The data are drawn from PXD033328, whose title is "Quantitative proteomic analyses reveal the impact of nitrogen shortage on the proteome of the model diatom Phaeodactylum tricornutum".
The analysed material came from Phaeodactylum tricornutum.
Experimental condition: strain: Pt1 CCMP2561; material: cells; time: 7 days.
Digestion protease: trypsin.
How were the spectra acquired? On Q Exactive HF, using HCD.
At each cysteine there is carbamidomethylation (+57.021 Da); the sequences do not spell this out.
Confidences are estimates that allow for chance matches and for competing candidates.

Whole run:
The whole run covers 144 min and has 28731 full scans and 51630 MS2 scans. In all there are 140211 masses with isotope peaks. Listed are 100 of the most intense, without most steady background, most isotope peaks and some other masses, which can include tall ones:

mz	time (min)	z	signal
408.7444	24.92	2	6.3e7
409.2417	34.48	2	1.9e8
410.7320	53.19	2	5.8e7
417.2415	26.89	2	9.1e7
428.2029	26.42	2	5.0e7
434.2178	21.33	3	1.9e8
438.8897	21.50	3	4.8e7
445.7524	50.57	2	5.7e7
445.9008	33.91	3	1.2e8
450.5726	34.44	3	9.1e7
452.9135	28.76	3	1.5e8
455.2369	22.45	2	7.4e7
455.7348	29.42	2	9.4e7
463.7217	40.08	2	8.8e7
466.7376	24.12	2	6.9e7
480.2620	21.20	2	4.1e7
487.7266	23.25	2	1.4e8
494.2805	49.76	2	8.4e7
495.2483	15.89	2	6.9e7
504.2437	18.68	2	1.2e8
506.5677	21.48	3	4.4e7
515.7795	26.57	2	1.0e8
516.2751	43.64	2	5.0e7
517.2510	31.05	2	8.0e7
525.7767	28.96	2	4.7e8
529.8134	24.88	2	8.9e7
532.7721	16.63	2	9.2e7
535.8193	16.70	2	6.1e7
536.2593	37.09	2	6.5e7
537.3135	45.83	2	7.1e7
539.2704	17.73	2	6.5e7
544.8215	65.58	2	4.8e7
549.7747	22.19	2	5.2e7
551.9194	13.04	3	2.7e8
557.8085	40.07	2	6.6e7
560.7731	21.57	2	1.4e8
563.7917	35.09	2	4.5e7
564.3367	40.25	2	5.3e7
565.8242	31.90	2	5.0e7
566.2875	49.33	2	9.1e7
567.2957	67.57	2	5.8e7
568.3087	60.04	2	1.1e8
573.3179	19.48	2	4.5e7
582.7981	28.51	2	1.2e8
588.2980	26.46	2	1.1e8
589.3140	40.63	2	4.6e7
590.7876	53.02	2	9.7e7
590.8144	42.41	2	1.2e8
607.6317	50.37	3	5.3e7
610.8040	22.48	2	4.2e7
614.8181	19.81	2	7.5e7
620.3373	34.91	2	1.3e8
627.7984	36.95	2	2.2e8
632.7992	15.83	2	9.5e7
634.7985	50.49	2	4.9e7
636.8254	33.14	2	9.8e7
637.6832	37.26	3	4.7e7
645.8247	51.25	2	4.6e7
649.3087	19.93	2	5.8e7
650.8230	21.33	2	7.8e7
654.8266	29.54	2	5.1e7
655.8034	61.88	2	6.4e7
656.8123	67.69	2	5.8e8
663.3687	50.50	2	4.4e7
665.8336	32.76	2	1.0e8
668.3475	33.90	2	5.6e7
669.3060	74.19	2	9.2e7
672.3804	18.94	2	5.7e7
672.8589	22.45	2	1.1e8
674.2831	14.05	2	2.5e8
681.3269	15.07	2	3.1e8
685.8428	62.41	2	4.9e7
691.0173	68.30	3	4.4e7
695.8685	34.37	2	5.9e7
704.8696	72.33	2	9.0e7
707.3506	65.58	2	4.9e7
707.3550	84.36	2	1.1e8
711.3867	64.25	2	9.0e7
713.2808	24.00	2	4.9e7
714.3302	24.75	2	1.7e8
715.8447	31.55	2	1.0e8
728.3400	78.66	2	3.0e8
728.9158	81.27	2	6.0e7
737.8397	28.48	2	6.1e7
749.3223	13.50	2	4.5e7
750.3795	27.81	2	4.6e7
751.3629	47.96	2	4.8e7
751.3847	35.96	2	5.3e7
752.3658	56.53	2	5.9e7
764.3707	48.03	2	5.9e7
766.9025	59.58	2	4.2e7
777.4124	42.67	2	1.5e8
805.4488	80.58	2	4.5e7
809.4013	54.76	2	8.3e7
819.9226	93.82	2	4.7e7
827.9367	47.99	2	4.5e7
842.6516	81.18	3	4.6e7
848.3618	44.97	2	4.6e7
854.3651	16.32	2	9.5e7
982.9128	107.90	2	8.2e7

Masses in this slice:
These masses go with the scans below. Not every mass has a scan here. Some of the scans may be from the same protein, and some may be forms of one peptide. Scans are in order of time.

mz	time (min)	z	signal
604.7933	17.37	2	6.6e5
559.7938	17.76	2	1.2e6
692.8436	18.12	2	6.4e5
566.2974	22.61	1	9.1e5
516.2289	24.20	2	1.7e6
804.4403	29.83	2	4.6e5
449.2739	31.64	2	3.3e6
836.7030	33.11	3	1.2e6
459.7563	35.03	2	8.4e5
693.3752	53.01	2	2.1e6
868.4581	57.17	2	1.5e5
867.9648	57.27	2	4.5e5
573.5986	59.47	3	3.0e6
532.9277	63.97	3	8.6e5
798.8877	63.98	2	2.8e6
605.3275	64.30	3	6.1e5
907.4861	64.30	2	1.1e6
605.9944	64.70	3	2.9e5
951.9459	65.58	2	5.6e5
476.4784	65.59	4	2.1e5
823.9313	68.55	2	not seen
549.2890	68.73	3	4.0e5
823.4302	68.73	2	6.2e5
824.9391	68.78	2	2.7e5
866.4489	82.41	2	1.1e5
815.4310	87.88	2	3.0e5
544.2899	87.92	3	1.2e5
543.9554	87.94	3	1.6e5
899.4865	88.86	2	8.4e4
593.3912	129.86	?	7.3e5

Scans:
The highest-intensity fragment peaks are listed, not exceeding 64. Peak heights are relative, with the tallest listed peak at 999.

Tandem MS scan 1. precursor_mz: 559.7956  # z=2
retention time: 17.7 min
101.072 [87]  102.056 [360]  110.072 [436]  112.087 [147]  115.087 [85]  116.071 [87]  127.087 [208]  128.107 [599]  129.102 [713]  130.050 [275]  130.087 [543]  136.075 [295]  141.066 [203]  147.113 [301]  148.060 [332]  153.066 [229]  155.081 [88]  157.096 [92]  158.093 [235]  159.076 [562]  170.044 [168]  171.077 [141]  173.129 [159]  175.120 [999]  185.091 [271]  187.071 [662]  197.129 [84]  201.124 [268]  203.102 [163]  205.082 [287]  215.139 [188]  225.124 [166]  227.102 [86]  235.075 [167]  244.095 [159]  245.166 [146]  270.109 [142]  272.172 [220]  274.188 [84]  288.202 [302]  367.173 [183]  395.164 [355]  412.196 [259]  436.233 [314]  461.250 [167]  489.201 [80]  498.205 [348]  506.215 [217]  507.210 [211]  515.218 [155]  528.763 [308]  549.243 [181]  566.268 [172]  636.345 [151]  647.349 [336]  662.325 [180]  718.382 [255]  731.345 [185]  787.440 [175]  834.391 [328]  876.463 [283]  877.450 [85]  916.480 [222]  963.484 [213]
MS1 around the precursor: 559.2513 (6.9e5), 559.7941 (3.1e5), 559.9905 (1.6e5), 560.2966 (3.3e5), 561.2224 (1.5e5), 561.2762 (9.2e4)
Marked peaks: 175.120 is y1, 461.250 is y4, 787.440 is y7, 916.480 is y8, 203.102 is b2, 158.093 is y1-17, 185.091 is b2-18, 102.056 is E immonium, 112.087 is R-17 immonium
Call: TTENLVNTAR (confidence 65%)
Protein: AP2/ERF domain-containing protein (PTTT1_LOCUS32174, A0A8J9T730), if the peptide is right

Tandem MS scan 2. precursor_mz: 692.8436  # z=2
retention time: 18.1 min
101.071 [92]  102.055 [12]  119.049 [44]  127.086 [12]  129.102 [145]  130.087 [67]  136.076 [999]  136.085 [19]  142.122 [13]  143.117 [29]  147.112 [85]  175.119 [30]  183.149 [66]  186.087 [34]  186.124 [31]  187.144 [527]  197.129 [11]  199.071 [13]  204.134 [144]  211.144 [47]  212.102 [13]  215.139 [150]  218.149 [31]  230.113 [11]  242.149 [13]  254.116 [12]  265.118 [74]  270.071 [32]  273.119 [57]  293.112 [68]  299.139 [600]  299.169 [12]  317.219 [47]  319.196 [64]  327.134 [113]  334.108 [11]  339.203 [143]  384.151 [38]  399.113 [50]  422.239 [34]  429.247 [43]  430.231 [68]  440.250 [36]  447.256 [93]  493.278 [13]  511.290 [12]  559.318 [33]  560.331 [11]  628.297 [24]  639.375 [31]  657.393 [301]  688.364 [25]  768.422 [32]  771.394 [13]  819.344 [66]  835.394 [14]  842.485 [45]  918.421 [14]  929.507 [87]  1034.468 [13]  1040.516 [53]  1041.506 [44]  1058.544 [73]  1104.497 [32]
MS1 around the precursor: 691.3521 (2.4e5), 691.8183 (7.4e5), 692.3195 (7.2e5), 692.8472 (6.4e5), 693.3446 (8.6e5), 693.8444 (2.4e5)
Marked peaks: 147.112 is y1, 218.149 is y2, 319.196 is y3, 447.256 is y4, 560.331 is y5, 657.393 is y6, 929.507 is y9, 1058.544 is y10, 327.134 is b2, 129.102 is y1-18, 130.087 is y1-17, 429.247 is y4-18, 430.231 is y4-17, 639.375 is y6-18, 768.422 is y7-17, 1041.506 is y10-17, 299.139 is a2, 183.149 is int PI-28, 186.087 is int GQ, 211.144 is int PI, 212.102 is int QT-18, 230.113 is int QT, 242.149 is int IQ, 265.118 is int YE-28, 273.119 is int SGQ, 293.112 is int YE, 339.203 is int QPI, 440.250 is int PIQT, 511.290 is int PIQTA, 101.071 is Q immonium, 102.055 is E immonium, 136.076 is Y immonium
Call: YYESGQPIQTAK (confidence 99%)
Protein: NAD-dependent epimerase/dehydratase domain-containing protein (PHATRDRAFT_17671, B7FQ48)
Probable second peptide in the scan: TLADM[+15.9949]M[+15.9949]ENQLGK (2+, m/z 691.82): 204.134 is y2, 215.139 is b2, 317.219 is y3, 559.318 is y5, 688.364 is y6, 835.394 is y7

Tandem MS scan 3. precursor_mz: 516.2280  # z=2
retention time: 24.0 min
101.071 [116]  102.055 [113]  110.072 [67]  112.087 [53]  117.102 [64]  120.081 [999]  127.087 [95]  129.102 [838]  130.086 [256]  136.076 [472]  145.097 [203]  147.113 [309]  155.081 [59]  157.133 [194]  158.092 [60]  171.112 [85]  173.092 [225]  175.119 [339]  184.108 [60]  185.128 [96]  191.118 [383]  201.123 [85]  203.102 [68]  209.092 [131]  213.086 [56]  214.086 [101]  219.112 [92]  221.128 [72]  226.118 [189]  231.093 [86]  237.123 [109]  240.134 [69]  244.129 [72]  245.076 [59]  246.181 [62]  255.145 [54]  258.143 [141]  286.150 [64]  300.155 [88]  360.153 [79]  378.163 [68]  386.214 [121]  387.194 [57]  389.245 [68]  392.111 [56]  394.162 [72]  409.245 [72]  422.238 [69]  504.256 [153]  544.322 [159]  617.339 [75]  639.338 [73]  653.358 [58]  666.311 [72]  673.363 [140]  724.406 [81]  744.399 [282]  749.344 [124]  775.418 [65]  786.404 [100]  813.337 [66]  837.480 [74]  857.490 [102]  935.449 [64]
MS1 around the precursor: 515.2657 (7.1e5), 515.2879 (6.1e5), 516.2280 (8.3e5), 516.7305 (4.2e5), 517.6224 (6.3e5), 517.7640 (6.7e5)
Marked peaks: 147.113 is y1, 422.238 is y3, 666.311 is y5, 813.337 is y6, 219.112 is b2, 129.102 is y1-18, 130.086 is y1-17, 258.143 is y2-17, 749.344 is y6-64, 191.118 is a2, 392.111 is int M[+15.9949]ED, 101.071 is Q immonium, 102.055 is E immonium, 120.081 is F immonium
Call: AFM[+15.9949]EDFQK (confidence 98%)
Protein: Clathrin light chain (PTTT1_LOCUS8506, A0A8J9T713)

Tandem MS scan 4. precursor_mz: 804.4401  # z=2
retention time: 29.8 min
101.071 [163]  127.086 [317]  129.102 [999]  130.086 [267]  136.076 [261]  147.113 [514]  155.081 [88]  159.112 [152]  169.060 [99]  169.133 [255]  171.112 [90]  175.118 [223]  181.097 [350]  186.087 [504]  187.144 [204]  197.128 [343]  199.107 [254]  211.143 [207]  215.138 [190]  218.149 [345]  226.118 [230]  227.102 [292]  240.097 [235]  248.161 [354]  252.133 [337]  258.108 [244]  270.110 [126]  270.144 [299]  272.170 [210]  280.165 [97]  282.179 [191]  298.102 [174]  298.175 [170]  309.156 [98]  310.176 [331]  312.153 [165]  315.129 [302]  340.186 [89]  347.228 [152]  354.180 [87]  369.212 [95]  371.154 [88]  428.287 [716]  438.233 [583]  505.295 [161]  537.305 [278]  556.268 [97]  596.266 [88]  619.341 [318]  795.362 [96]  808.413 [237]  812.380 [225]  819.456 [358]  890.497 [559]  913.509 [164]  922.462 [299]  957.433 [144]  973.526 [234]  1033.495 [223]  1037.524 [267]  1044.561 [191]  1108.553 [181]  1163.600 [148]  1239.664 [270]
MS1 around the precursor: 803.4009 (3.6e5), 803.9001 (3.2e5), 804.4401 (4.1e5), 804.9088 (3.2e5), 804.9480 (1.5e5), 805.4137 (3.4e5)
Marked peaks: 147.113 is y1, 218.149 is y2, 428.287 is y4, 913.509 is y9, 1239.664 is y12, 197.128 is b2, 298.175 is b3, 369.212 is b4, 129.102 is y1-18, 130.086 is y1-17, 280.165 is b3-18, 169.133 is a2, 252.133 is int PTA-18, 270.144 is int PTA, 282.179 is int PLA, 101.071 is Q immonium
Call: VPTAPTQGNTNVPLAK (confidence 90%)
Protein: Uncharacterized protein (PTTT1_LOCUS54266, A0A8J9X8X3)
Probable second peptide in the scan: ANEQLQNGDVVGAYK (2+, m/z 803.40): 186.087 is b2, 310.176 is y2, 315.129 is b3, 438.233 is y4, 537.305 is y5, 556.268 is b5, 808.413 is y8, 922.462 is y9, 1163.600 is y11

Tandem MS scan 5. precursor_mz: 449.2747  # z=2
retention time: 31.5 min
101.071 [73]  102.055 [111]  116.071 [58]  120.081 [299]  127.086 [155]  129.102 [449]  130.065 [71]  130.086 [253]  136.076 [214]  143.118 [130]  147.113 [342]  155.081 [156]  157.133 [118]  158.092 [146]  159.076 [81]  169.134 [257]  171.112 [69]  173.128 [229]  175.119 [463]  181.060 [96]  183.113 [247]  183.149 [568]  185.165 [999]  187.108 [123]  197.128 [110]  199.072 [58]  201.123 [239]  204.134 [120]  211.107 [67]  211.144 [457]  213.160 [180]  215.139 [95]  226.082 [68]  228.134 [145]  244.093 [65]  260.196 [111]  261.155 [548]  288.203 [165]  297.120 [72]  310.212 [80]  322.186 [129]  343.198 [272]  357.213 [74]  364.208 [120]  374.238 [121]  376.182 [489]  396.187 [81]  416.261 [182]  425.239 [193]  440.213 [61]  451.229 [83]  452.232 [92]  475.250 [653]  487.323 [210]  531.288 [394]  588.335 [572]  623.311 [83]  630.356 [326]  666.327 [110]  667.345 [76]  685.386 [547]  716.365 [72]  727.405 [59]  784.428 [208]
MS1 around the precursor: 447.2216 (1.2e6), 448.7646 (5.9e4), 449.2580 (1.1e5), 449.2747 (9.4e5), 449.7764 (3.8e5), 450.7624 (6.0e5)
Marked peaks: 147.113 is y1, 204.134 is y2, 261.155 is y3, 376.182 is y4, 475.250 is y5, 588.335 is y6, 685.386 is y7, 343.198 is y7^2+, 213.160 is b2, 310.212 is b3, 129.102 is y1-18, 130.086 is y1-17, 187.108 is y2-17, 185.165 is a2, 425.239 is int PLVD
Call: IVPLVDGGK (confidence 99%)
Protein: NAD-dependent epimerase/dehydratase domain-containing protein (PHATRDRAFT_17671, B7FQ48)

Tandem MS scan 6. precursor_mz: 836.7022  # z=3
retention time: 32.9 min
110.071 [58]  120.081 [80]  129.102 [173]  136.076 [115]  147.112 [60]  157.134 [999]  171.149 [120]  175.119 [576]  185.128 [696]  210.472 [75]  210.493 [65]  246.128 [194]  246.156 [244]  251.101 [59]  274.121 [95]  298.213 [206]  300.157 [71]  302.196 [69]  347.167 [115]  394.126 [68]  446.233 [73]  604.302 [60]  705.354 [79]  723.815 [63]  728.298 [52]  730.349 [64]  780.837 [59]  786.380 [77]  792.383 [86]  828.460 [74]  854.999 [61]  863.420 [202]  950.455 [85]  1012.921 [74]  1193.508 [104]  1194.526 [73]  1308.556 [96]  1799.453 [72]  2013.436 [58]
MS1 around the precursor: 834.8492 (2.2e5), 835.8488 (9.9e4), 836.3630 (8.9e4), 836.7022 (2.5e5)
Marked peaks: none made
Call: unknown

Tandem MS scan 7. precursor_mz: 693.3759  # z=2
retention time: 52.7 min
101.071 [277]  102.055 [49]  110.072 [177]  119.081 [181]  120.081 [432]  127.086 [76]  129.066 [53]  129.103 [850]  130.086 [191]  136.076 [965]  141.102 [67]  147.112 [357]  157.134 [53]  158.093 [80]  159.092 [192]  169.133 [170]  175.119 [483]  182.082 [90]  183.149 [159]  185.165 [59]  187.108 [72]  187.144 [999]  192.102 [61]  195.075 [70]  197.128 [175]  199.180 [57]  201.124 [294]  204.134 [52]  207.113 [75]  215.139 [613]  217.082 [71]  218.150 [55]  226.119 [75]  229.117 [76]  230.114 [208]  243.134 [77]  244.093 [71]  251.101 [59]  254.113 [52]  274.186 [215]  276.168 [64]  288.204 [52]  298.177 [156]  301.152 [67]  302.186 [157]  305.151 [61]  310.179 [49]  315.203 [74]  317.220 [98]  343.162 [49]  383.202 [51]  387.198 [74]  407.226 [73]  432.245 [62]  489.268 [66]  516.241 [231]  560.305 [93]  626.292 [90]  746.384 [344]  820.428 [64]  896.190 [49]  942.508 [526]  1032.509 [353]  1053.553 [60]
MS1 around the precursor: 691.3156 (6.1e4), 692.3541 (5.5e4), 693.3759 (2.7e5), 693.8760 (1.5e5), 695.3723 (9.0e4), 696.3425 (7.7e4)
Marked peaks: 147.112 is y1, 218.150 is y2, 317.220 is y3, 432.245 is y4, 489.268 is y5, 560.305 is y6, 746.384 is y7, 942.508 is y9, 215.139 is b2, 129.103 is y1-18, 130.086 is y1-17, 201.124 is y2-17, 197.128 is b2-18, 298.177 is b3-18, 187.144 is a2, 244.093 is int AGD, 343.162 is int AGDV, 626.292 is int PVWAGD, 101.071 is Q immonium, 159.092 is W immonium
Call: TLTQPVWAGDVAK (confidence 99%)
Protein: NAD-dependent epimerase/dehydratase domain-containing protein (PHATRDRAFT_17671, B7FQ48)

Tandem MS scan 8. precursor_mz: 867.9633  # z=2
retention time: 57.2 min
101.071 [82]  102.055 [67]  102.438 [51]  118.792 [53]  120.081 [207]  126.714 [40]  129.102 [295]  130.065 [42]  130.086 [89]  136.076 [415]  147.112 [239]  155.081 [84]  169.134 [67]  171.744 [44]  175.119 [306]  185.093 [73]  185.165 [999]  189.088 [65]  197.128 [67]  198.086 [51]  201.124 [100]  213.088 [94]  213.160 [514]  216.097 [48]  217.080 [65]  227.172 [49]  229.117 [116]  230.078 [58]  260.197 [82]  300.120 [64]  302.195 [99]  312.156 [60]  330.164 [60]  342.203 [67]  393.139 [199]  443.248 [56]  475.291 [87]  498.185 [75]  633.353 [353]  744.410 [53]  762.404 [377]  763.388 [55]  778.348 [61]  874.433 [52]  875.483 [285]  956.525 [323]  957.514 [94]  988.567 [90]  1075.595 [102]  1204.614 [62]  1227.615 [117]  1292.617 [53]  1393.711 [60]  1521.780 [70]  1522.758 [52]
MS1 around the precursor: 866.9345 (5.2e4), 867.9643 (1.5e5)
Marked peaks: 147.112 is y1, 260.197 is y2, 475.291 is y4, 633.353 is y6, 762.404 is y7, 875.483 is y8, 988.567 is y9, 1075.595 is y10, 1521.780 is y14, 213.160 is b2, 342.203 is b3, 443.248 is b4, 129.102 is y1-18, 130.086 is y1-17, 185.165 is a2, 189.088 is int TS, 198.086 is int SQ-18, 201.124 is int SL, 216.097 is int SQ, 217.080 is int SE, 229.117 is int VE, 312.156 is int VET-18, 330.164 is int VET, 101.071 is Q immonium, 102.055 is E immonium
Call: IVETSESLIEGTSQLK with an M+1 precursor (confidence 99%)
Protein: Uncharacterized protein (PTTT1_LOCUS54266, A0A8J9X8X3)

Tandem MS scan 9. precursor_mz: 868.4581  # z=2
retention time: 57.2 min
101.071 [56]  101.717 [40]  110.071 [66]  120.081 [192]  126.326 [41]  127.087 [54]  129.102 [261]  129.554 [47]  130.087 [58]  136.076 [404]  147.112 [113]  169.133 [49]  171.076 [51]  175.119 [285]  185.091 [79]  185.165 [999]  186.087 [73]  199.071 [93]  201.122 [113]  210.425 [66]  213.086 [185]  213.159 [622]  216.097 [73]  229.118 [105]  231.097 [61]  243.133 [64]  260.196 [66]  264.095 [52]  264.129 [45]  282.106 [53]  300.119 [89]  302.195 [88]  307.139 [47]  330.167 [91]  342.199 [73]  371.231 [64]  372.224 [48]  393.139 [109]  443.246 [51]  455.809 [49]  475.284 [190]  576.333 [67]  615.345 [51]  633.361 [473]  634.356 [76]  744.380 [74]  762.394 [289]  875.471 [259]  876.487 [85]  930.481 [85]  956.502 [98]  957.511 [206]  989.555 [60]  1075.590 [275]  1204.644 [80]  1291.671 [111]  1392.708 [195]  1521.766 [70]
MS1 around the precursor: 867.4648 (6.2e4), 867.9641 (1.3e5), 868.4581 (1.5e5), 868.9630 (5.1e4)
Marked peaks: 147.112 is y1, 260.196 is y2, 475.284 is y4, 576.333 is y5, 633.361 is y6, 762.394 is y7, 875.471 is y8, 1075.590 is y10, 1204.644 is y11, 1291.671 is y12, 1392.708 is y13, 1521.766 is y14, 213.159 is b2, 342.199 is b3, 443.246 is b4, 129.102 is y1-18, 130.087 is y1-17, 371.231 is y3-17, 615.345 is y6-18, 744.380 is y7-18, 185.165 is a2, 201.122 is int SL, 213.086 is int ET-18, 216.097 is int SQ, 229.118 is int VE, 231.097 is int ET, 243.133 is int IE, 330.167 is int VET, 101.071 is Q immonium
Call: IVETSESLIEGTSQLK with an M+2 precursor (confidence 90%)
Protein: Uncharacterized protein (PTTT1_LOCUS54266, A0A8J9X8X3)

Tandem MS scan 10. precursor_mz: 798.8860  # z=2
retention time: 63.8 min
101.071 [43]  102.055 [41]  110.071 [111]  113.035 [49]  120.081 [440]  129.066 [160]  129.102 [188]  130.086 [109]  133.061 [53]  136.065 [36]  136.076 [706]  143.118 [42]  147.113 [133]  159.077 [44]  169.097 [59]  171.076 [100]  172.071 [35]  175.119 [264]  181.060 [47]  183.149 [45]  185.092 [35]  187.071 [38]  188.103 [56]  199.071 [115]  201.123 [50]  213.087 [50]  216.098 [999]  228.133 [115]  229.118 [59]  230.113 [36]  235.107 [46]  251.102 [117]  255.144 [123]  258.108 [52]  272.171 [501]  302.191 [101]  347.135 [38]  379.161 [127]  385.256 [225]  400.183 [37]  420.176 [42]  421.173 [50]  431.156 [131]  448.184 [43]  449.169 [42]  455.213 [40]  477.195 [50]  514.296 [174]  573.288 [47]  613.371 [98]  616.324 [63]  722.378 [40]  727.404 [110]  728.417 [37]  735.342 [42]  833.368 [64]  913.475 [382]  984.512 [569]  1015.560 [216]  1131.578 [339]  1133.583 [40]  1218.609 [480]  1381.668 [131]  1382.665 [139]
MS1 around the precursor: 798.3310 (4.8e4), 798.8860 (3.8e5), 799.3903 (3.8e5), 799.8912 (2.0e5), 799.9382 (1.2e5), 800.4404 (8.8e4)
Marked peaks: 175.119 is y1, 272.171 is y2, 385.256 is y3, 514.296 is y4, 613.371 is y5, 727.404 is y6, 913.475 is y8, 984.512 is y9, 1131.578 is y10, 1218.609 is y11, 1381.668 is y12, 216.098 is b2, 379.161 is b3, 255.144 is y2-17, 199.071 is b2-17, 448.184 is b4-18, 449.169 is b4-17, 188.103 is a2, 159.077 is int AD-28, 187.071 is int AD, 201.123 is int VE-28, 229.118 is int VE, 235.107 is int SF, 251.102 is int YS, 258.108 is int ADA, 400.183 is int DANV, 421.173 is int SFAD, 102.055 is E immonium, 120.081 is F immonium, 136.076 is Y immonium, 1382.665 is y12 isotope
Call: TNYSFADANVEIPR (confidence 99%)
Protein: NAD-dependent epimerase/dehydratase domain-containing protein (PHATRDRAFT_17671, B7FQ48)

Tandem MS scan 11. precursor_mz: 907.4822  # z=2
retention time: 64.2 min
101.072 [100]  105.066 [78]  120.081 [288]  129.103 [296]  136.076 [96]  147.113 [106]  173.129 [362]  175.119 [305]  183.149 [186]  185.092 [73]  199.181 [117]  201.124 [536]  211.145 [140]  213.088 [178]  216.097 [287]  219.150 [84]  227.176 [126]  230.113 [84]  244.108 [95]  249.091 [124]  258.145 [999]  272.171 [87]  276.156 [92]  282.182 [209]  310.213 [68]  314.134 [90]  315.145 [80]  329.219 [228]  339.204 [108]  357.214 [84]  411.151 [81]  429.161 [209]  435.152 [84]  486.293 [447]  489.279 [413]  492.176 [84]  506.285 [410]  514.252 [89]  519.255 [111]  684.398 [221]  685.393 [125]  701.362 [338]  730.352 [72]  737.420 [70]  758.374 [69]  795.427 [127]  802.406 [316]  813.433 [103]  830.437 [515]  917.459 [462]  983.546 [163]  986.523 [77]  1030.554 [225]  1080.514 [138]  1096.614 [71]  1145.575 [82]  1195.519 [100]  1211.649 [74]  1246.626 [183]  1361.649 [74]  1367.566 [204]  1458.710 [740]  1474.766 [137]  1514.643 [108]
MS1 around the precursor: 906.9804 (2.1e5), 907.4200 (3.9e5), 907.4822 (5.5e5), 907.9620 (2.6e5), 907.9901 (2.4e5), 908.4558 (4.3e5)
Marked peaks: 147.113 is y1, 276.156 is y2, 486.293 is y4, 684.398 is y6, 813.433 is y7, 983.546 is y9, 1096.614 is y10, 1211.649 is y11, 227.176 is b2, 129.103 is y1-18, 258.145 is y2-18, 795.427 is y7-18, 310.213 is b3-18, 199.181 is a2, 492.176 is int TM[+15.9949]QD, 101.072 is Q immonium
Call: ILTM[+15.9949]QDLGIEPTPIEK (confidence 99%)
Protein: NAD-dependent epimerase/dehydratase domain-containing protein (PHATRDRAFT_17671, B7FQ48)
Probable second peptide in the scan: SLGVPDTDLSPTISAADR (2+, m/z 907.96): 175.119 is y1, 201.124 is b2, 357.214 is b4, 519.255 is y5, 830.437 is y8, 1030.554 is y10, 1145.575 is y11, 1246.626 is y12, 1361.649 is y13, 1458.710 is y14

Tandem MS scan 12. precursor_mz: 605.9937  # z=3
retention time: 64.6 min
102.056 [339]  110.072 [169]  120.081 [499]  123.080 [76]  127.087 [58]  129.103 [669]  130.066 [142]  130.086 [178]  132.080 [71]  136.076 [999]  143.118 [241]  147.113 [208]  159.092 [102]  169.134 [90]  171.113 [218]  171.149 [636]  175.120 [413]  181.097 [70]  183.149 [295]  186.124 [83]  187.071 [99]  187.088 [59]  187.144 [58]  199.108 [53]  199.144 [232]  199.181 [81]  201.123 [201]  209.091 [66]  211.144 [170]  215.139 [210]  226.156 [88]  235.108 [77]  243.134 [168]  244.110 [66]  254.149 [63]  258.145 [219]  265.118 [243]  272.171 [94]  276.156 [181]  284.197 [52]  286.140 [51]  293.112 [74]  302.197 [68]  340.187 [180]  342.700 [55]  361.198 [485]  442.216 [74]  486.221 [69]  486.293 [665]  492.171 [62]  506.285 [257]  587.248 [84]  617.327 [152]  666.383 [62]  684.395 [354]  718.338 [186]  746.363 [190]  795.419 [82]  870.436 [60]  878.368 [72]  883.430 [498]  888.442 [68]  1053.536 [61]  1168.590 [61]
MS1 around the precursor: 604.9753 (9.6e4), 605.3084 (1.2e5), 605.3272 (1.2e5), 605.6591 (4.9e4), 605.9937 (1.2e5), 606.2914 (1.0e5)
Marked peaks: 147.113 is y1, 276.156 is y2, 486.293 is y4, 684.395 is y6, 342.700 is y6^2+, 718.338 is b6, 888.442 is b8, 129.103 is y1-18, 130.086 is y1-17, 258.145 is y2-18, 130.066 is y2-17^2+, 666.383 is y6-18, 795.419 is y7-18, 870.436 is b8-18, 199.181 is a2, 284.197 is int LGI, 286.140 is int DLG, 340.187 is int IEP, 102.056 is E immonium
Call: ILTM[+15.9949]QDLGIEPTPIEK with an M+2 precursor (confidence 90%)
Protein: NAD-dependent epimerase/dehydratase domain-containing protein (PHATRDRAFT_17671, B7FQ48)

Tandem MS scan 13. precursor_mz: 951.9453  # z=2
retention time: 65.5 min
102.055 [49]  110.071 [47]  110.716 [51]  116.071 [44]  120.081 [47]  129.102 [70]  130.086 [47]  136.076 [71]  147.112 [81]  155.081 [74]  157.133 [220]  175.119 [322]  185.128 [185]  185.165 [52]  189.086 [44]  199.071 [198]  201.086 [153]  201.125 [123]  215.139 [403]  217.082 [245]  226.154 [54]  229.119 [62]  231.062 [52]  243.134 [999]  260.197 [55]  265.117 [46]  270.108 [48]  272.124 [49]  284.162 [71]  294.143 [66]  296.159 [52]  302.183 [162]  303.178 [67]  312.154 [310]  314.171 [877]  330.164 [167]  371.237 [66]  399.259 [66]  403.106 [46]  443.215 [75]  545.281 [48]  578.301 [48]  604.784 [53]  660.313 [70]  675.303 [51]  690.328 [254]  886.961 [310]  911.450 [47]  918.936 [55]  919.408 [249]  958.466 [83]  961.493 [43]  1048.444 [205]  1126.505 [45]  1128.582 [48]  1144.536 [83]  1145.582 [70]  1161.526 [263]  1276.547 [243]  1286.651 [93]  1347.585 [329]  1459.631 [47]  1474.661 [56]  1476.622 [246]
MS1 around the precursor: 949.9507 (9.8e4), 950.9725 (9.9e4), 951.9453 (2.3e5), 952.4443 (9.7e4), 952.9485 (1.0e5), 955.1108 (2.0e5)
Marked peaks: 175.119 is y1, 303.178 is y2, 690.328 is y5, 919.408 is y7, 1048.444 is y8, 1161.526 is y9, 1276.547 is y10, 1347.585 is y11, 1476.622 is y12, 243.134 is b2, 314.171 is b3, 1459.631 is y12-17, 296.159 is b3-18, 215.139 is a2, 157.133 is int AI-28, 185.128 is int AI, 201.086 is int EA, 201.125 is int DL-28, 229.119 is int DL, 443.215 is int EAIE, 102.055 is E immonium
Call: LEAIEADLENDNSWQR (confidence 99%)
Protein: Clathrin light chain (PTTT1_LOCUS8506, A0A8J9T713)

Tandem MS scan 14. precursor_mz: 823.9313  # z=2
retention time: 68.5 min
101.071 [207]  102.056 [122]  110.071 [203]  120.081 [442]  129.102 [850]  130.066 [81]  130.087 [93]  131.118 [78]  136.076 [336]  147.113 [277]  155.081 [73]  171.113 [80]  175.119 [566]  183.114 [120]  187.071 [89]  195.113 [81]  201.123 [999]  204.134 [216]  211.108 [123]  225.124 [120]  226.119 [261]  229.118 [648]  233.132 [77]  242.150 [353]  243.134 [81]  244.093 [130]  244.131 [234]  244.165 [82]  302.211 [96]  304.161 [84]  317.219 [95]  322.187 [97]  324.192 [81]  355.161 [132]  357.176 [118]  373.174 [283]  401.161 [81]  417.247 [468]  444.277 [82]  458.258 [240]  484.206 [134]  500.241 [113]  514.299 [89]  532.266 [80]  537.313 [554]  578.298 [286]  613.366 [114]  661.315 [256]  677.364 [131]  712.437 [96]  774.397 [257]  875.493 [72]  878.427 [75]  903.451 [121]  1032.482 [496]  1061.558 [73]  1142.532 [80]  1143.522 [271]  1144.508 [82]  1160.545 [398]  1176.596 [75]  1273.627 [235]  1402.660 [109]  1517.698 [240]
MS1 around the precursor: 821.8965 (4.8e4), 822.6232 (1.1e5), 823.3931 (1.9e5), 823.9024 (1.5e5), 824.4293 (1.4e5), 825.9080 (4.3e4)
Marked peaks: 147.113 is y1, 204.134 is y2, 317.219 is y3, 578.298 is y5, 677.364 is y6, 875.493 is y8, 1061.558 is y10, 1176.596 is y11, 229.118 is b2, 129.102 is y1-18, 130.087 is y1-17, 514.299 is y5-64, 613.366 is y6-64, 712.437 is y7-64, 211.108 is b2-18, 324.192 is b3-18, 102.056 is a1, 201.123 is a2, 357.176 is int IQD, 101.071 is Q immonium
Call: EVIQDADVVVNM[+15.9949]IGK with an M+1 precursor (confidence 99%)
Protein: NAD-dependent epimerase/dehydratase domain-containing protein (PHATRDRAFT_17671, B7FQ48)

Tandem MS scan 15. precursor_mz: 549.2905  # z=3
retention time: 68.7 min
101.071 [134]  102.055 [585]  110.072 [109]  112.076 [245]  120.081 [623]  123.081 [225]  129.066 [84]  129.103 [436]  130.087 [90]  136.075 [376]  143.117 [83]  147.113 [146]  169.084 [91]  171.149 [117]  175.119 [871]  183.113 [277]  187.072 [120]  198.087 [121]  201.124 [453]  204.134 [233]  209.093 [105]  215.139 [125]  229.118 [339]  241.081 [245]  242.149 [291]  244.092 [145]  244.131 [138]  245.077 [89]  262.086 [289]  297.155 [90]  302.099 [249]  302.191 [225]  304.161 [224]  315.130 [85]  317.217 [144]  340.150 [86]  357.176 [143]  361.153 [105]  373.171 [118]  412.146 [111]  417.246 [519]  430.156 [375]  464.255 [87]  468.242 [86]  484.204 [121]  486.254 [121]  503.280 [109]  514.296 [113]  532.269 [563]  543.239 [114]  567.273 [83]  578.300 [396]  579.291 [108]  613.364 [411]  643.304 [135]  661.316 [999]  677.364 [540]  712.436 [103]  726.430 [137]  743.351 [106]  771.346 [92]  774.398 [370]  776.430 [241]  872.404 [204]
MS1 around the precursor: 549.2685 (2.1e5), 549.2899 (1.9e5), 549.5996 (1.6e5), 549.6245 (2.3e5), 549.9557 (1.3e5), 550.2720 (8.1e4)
Marked peaks: 147.113 is y1, 204.134 is y2, 317.217 is y3, 464.255 is y4, 578.300 is y5, 677.364 is y6, 776.430 is y7, 229.118 is b2, 771.346 is b7, 129.103 is y1-18, 130.087 is y1-17, 514.296 is y5-64, 613.364 is y6-64, 712.436 is y7-64, 567.273 is b5-18, 102.055 is a1, 201.124 is a2, 302.099 is int DAD, 315.130 is int QDA, 357.176 is int IQD, 361.153 is int VNM[+15.9949], 430.156 is int QDAD, 101.071 is Q immonium
Call: EVIQDADVVVNM[+15.9949]IGK (confidence 90%)
Protein: NAD-dependent epimerase/dehydratase domain-containing protein (PHATRDRAFT_17671, B7FQ48)
Probable second peptide in the scan: KDEIQEEIEDLER (3+, m/z 549.27): 175.119 is y1, 244.131 is b2, 304.161 is y2, 373.171 is b3, 417.246 is y3, 486.254 is b4, 532.269 is y4, 661.316 is y5, 774.398 is y6, 872.404 is b7

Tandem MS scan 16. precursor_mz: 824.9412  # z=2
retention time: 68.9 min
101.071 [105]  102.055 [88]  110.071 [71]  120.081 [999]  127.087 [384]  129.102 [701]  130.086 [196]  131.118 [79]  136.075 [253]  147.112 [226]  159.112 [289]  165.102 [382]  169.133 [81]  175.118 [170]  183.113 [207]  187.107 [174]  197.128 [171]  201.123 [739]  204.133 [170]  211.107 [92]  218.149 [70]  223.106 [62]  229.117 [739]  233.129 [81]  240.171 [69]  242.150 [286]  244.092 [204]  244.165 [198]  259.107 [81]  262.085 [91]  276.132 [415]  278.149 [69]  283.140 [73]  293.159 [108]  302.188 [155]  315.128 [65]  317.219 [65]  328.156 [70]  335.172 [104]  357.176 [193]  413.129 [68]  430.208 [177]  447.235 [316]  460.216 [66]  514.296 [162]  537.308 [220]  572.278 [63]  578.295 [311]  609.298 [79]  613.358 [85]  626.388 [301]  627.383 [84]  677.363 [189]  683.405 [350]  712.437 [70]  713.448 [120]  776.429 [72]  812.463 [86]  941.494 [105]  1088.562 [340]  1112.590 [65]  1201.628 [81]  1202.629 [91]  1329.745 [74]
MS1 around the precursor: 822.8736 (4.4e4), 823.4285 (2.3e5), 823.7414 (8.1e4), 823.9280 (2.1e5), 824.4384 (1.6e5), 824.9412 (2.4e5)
Marked peaks: 147.112 is y1, 204.133 is y2, 317.219 is y3, 578.295 is y5, 677.363 is y6, 776.429 is y7, 229.117 is b2, 129.102 is y1-18, 130.086 is y1-17, 187.107 is y2-17, 514.296 is y5-64, 712.437 is y7-64, 1112.590 is y11-64, 211.107 is b2-18, 102.055 is a1, 201.123 is a2, 315.128 is int QDA, 357.176 is int IQD, 101.071 is Q immonium
Call: EVIQDADVVVNM[+15.9949]IGK with an M+3 precursor (confidence 90%)
Protein: NAD-dependent epimerase/dehydratase domain-containing protein (PHATRDRAFT_17671, B7FQ48)

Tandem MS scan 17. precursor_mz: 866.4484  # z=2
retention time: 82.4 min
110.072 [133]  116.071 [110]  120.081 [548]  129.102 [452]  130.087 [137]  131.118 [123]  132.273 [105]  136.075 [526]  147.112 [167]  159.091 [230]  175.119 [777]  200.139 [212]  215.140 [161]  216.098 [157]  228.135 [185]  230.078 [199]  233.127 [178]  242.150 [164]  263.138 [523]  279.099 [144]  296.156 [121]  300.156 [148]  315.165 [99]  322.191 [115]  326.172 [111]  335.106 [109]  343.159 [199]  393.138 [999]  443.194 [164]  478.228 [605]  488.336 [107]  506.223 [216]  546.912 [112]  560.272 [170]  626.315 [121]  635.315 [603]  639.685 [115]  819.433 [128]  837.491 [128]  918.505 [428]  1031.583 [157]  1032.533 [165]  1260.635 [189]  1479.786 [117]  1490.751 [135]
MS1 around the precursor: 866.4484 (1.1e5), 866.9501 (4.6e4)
Marked peaks: 175.119 is y1, 635.315 is y5, 819.433 is y7, 918.505 is y8, 1031.583 is y9, 1490.751 is y13, 242.150 is b2, 326.172 is b3-17, 343.159 is int NDI, 120.081 is F immonium
Call: LQTENDIVALPFTDR (confidence 99%)
Protein: Rhodanese domain-containing protein (PHATRDRAFT_20318, B7FZ80)

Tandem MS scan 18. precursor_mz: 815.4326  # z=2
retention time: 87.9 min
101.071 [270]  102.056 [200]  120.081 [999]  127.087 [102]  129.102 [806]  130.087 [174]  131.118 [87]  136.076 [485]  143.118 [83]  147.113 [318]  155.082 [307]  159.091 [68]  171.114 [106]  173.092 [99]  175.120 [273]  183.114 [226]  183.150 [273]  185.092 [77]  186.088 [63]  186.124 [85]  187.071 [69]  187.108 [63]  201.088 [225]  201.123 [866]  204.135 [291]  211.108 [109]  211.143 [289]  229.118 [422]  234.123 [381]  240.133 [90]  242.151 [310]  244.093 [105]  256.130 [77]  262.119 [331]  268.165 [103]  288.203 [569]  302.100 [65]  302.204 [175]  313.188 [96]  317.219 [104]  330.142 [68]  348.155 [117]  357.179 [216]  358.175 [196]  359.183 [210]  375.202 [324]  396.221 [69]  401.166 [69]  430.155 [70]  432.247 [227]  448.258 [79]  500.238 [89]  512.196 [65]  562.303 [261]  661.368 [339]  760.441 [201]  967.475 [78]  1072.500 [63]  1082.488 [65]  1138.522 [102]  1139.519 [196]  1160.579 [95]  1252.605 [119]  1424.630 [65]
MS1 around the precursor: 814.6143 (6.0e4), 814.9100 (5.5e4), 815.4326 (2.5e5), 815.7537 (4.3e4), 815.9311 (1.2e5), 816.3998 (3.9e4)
Against scan 15, this peptide measures about 16.00 Da lighter. Recurring here: that scan's b2, y1, y2 and y3. Shifted by that mass: that scan's y4 to 448.258, y5 to 562.303, y6 to 661.368, y7 to 760.441.
Marked peaks: 147.113 is y1, 204.135 is y2, 317.219 is y3, 448.258 is y4, 562.303 is y5, 661.368 is y6, 760.441 is y7, 229.118 is b2, 129.102 is y1-18, 130.087 is y1-17, 186.124 is y2-18, 187.108 is y2-17, 211.108 is b2-18, 102.056 is a1, 201.123 is a2, 302.100 is int DAD, 313.188 is int VVN, 357.179 is int IQD, 401.166 is int DADV, 430.155 is int QDAD, 101.071 is Q immonium
Call: EVIQDADVVVNMIGK (confidence 99%)
Protein: NAD-dependent epimerase/dehydratase domain-containing protein (PHATRDRAFT_17671, B7FQ48)

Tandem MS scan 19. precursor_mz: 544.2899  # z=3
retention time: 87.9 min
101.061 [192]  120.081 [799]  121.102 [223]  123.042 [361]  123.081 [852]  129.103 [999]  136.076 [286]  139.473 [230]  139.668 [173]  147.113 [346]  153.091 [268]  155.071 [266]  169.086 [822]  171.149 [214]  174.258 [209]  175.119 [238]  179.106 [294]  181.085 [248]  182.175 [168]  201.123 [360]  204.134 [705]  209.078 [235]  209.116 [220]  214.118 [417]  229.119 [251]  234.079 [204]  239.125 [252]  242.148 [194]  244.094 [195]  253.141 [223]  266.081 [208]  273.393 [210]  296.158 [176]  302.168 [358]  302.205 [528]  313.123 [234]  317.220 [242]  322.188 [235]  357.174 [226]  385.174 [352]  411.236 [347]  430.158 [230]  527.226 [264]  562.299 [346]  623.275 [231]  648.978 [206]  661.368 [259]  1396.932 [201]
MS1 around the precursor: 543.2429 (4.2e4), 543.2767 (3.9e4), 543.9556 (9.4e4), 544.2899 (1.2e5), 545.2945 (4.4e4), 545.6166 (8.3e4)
Marked peaks: 147.113 is y1, 204.134 is y2, 317.220 is y3, 562.299 is y5, 661.368 is y6, 229.119 is b2, 129.103 is y1-18, 201.123 is a2
Call: EVIQDADVVVNMIGK with an M+1 precursor (confidence 90%)
Protein: NAD-dependent epimerase/dehydratase domain-containing protein (PHATRDRAFT_17671, B7FQ48)

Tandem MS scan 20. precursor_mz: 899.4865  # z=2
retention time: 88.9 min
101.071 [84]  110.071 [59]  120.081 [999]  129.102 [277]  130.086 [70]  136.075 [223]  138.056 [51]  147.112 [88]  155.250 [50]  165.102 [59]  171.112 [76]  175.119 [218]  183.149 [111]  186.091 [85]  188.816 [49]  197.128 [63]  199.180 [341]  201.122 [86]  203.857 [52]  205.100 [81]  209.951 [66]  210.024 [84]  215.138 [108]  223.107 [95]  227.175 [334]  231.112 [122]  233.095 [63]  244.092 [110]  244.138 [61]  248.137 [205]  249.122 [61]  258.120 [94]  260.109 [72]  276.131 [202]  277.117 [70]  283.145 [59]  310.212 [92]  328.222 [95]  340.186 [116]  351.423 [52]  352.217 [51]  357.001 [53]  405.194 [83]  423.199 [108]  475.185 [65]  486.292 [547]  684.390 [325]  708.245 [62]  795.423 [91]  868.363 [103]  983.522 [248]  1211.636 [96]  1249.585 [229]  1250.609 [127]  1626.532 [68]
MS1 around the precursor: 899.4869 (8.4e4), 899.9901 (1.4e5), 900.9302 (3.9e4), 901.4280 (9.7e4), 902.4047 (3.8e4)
Compared with scan 11, this peptide measures about 15.99 Da lighter. Shared peaks include that scan's b2, y1, y4 and y6.
Marked peaks: 147.112 is y1, 486.292 is y4, 684.390 is y6, 227.175 is b2, 328.222 is b3, 1211.636 is b11, 129.102 is y1-18, 130.086 is y1-17, 795.423 is y7-18, 310.212 is b3-18, 199.180 is a2, 340.186 is int IEP, 101.071 is Q immonium
Call: ILTMQDLGIEPTPIEK (confidence 90%)
Protein: NAD-dependent epimerase/dehydratase domain-containing protein (PHATRDRAFT_17671, B7FQ48)

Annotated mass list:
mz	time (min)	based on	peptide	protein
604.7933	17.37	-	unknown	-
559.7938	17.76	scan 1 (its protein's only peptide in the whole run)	TTENLVNTAR (uncertain)	AP2/ERF domain-containing protein (A0A8J9T730), if the peptide is right (rests on one peptide)
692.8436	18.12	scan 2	YYESGQPIQTAK	NAD-dependent epimerase/dehydratase domain-containing protein (B7FQ48)
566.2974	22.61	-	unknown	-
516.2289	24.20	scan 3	AFM[+15.9949]EDFQK	Clathrin light chain (A0A8J9T713)
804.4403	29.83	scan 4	VPTAPTQGNTNVPLAK	Uncharacterized protein (A0A8J9X8X3)
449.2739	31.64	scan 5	IVPLVDGGK	NAD-dependent epimerase/dehydratase domain-containing protein (B7FQ48)
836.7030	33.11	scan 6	unknown	-
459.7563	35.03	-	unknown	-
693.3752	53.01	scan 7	TLTQPVWAGDVAK	NAD-dependent epimerase/dehydratase domain-containing protein (B7FQ48)
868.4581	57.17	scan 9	IVETSESLIEGTSQLK with an M+2 precursor	Uncharacterized protein (A0A8J9X8X3)
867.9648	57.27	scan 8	IVETSESLIEGTSQLK with an M+1 precursor	Uncharacterized protein (A0A8J9X8X3)
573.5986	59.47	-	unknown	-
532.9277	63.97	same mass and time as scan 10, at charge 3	TNYSFADANVEIPR	NAD-dependent epimerase/dehydratase domain-containing protein (B7FQ48)
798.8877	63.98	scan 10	TNYSFADANVEIPR	NAD-dependent epimerase/dehydratase domain-containing protein (B7FQ48)
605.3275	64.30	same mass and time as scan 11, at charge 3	ILTM[+15.9949]QDLGIEPTPIEK	NAD-dependent epimerase/dehydratase domain-containing protein (B7FQ48)
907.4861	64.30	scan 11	ILTM[+15.9949]QDLGIEPTPIEK	NAD-dependent epimerase/dehydratase domain-containing protein (B7FQ48)
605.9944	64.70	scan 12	ILTM[+15.9949]QDLGIEPTPIEK with an M+2 precursor	NAD-dependent epimerase/dehydratase domain-containing protein (B7FQ48)
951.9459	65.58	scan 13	LEAIEADLENDNSWQR	Clathrin light chain (A0A8J9T713)
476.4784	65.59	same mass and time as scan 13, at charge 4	LEAIEADLENDNSWQR	Clathrin light chain (A0A8J9T713)
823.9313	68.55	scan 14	EVIQDADVVVNM[+15.9949]IGK with an M+1 precursor	NAD-dependent epimerase/dehydratase domain-containing protein (B7FQ48)
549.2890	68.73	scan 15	EVIQDADVVVNM[+15.9949]IGK	NAD-dependent epimerase/dehydratase domain-containing protein (B7FQ48)
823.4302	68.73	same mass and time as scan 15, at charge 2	EVIQDADVVVNM[+15.9949]IGK	NAD-dependent epimerase/dehydratase domain-containing protein (B7FQ48)
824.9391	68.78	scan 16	EVIQDADVVVNM[+15.9949]IGK with an M+3 precursor	NAD-dependent epimerase/dehydratase domain-containing protein (B7FQ48)
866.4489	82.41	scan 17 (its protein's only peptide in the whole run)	LQTENDIVALPFTDR	Rhodanese domain-containing protein (B7FZ80) (rests on one peptide)
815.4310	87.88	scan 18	EVIQDADVVVNMIGK	NAD-dependent epimerase/dehydratase domain-containing protein (B7FQ48)
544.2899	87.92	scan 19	EVIQDADVVVNMIGK with an M+1 precursor	NAD-dependent epimerase/dehydratase domain-containing protein (B7FQ48)
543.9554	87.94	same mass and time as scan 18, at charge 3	EVIQDADVVVNMIGK	NAD-dependent epimerase/dehydratase domain-containing protein (B7FQ48)
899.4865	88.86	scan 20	ILTMQDLGIEPTPIEK	NAD-dependent epimerase/dehydratase domain-containing protein (B7FQ48)
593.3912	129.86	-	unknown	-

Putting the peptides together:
- Scans 2, 5, 7, 10, 11, 12, 14, 15, 16, 18, 19 and 20: 6 peptides of NAD-dependent epimerase/dehydratase domain-containing protein (PHATRDRAFT_17671, B7FQ48). These scans cover residues 118-144, 152-165, 241-262 and 360-375 of its 397 residues.
- Scans 3 and 13: 2 peptides of Clathrin light chain (PTTT1_LOCUS8506, A0A8J9T713). These scans cover residues 127-134 and 155-170 of its 210 residues.
- Scans 4, 8 and 9: 2 peptides of Uncharacterized protein (PTTT1_LOCUS54266, A0A8J9X8X3). These scans cover residues 42-57 and 99-114 of its 275 residues.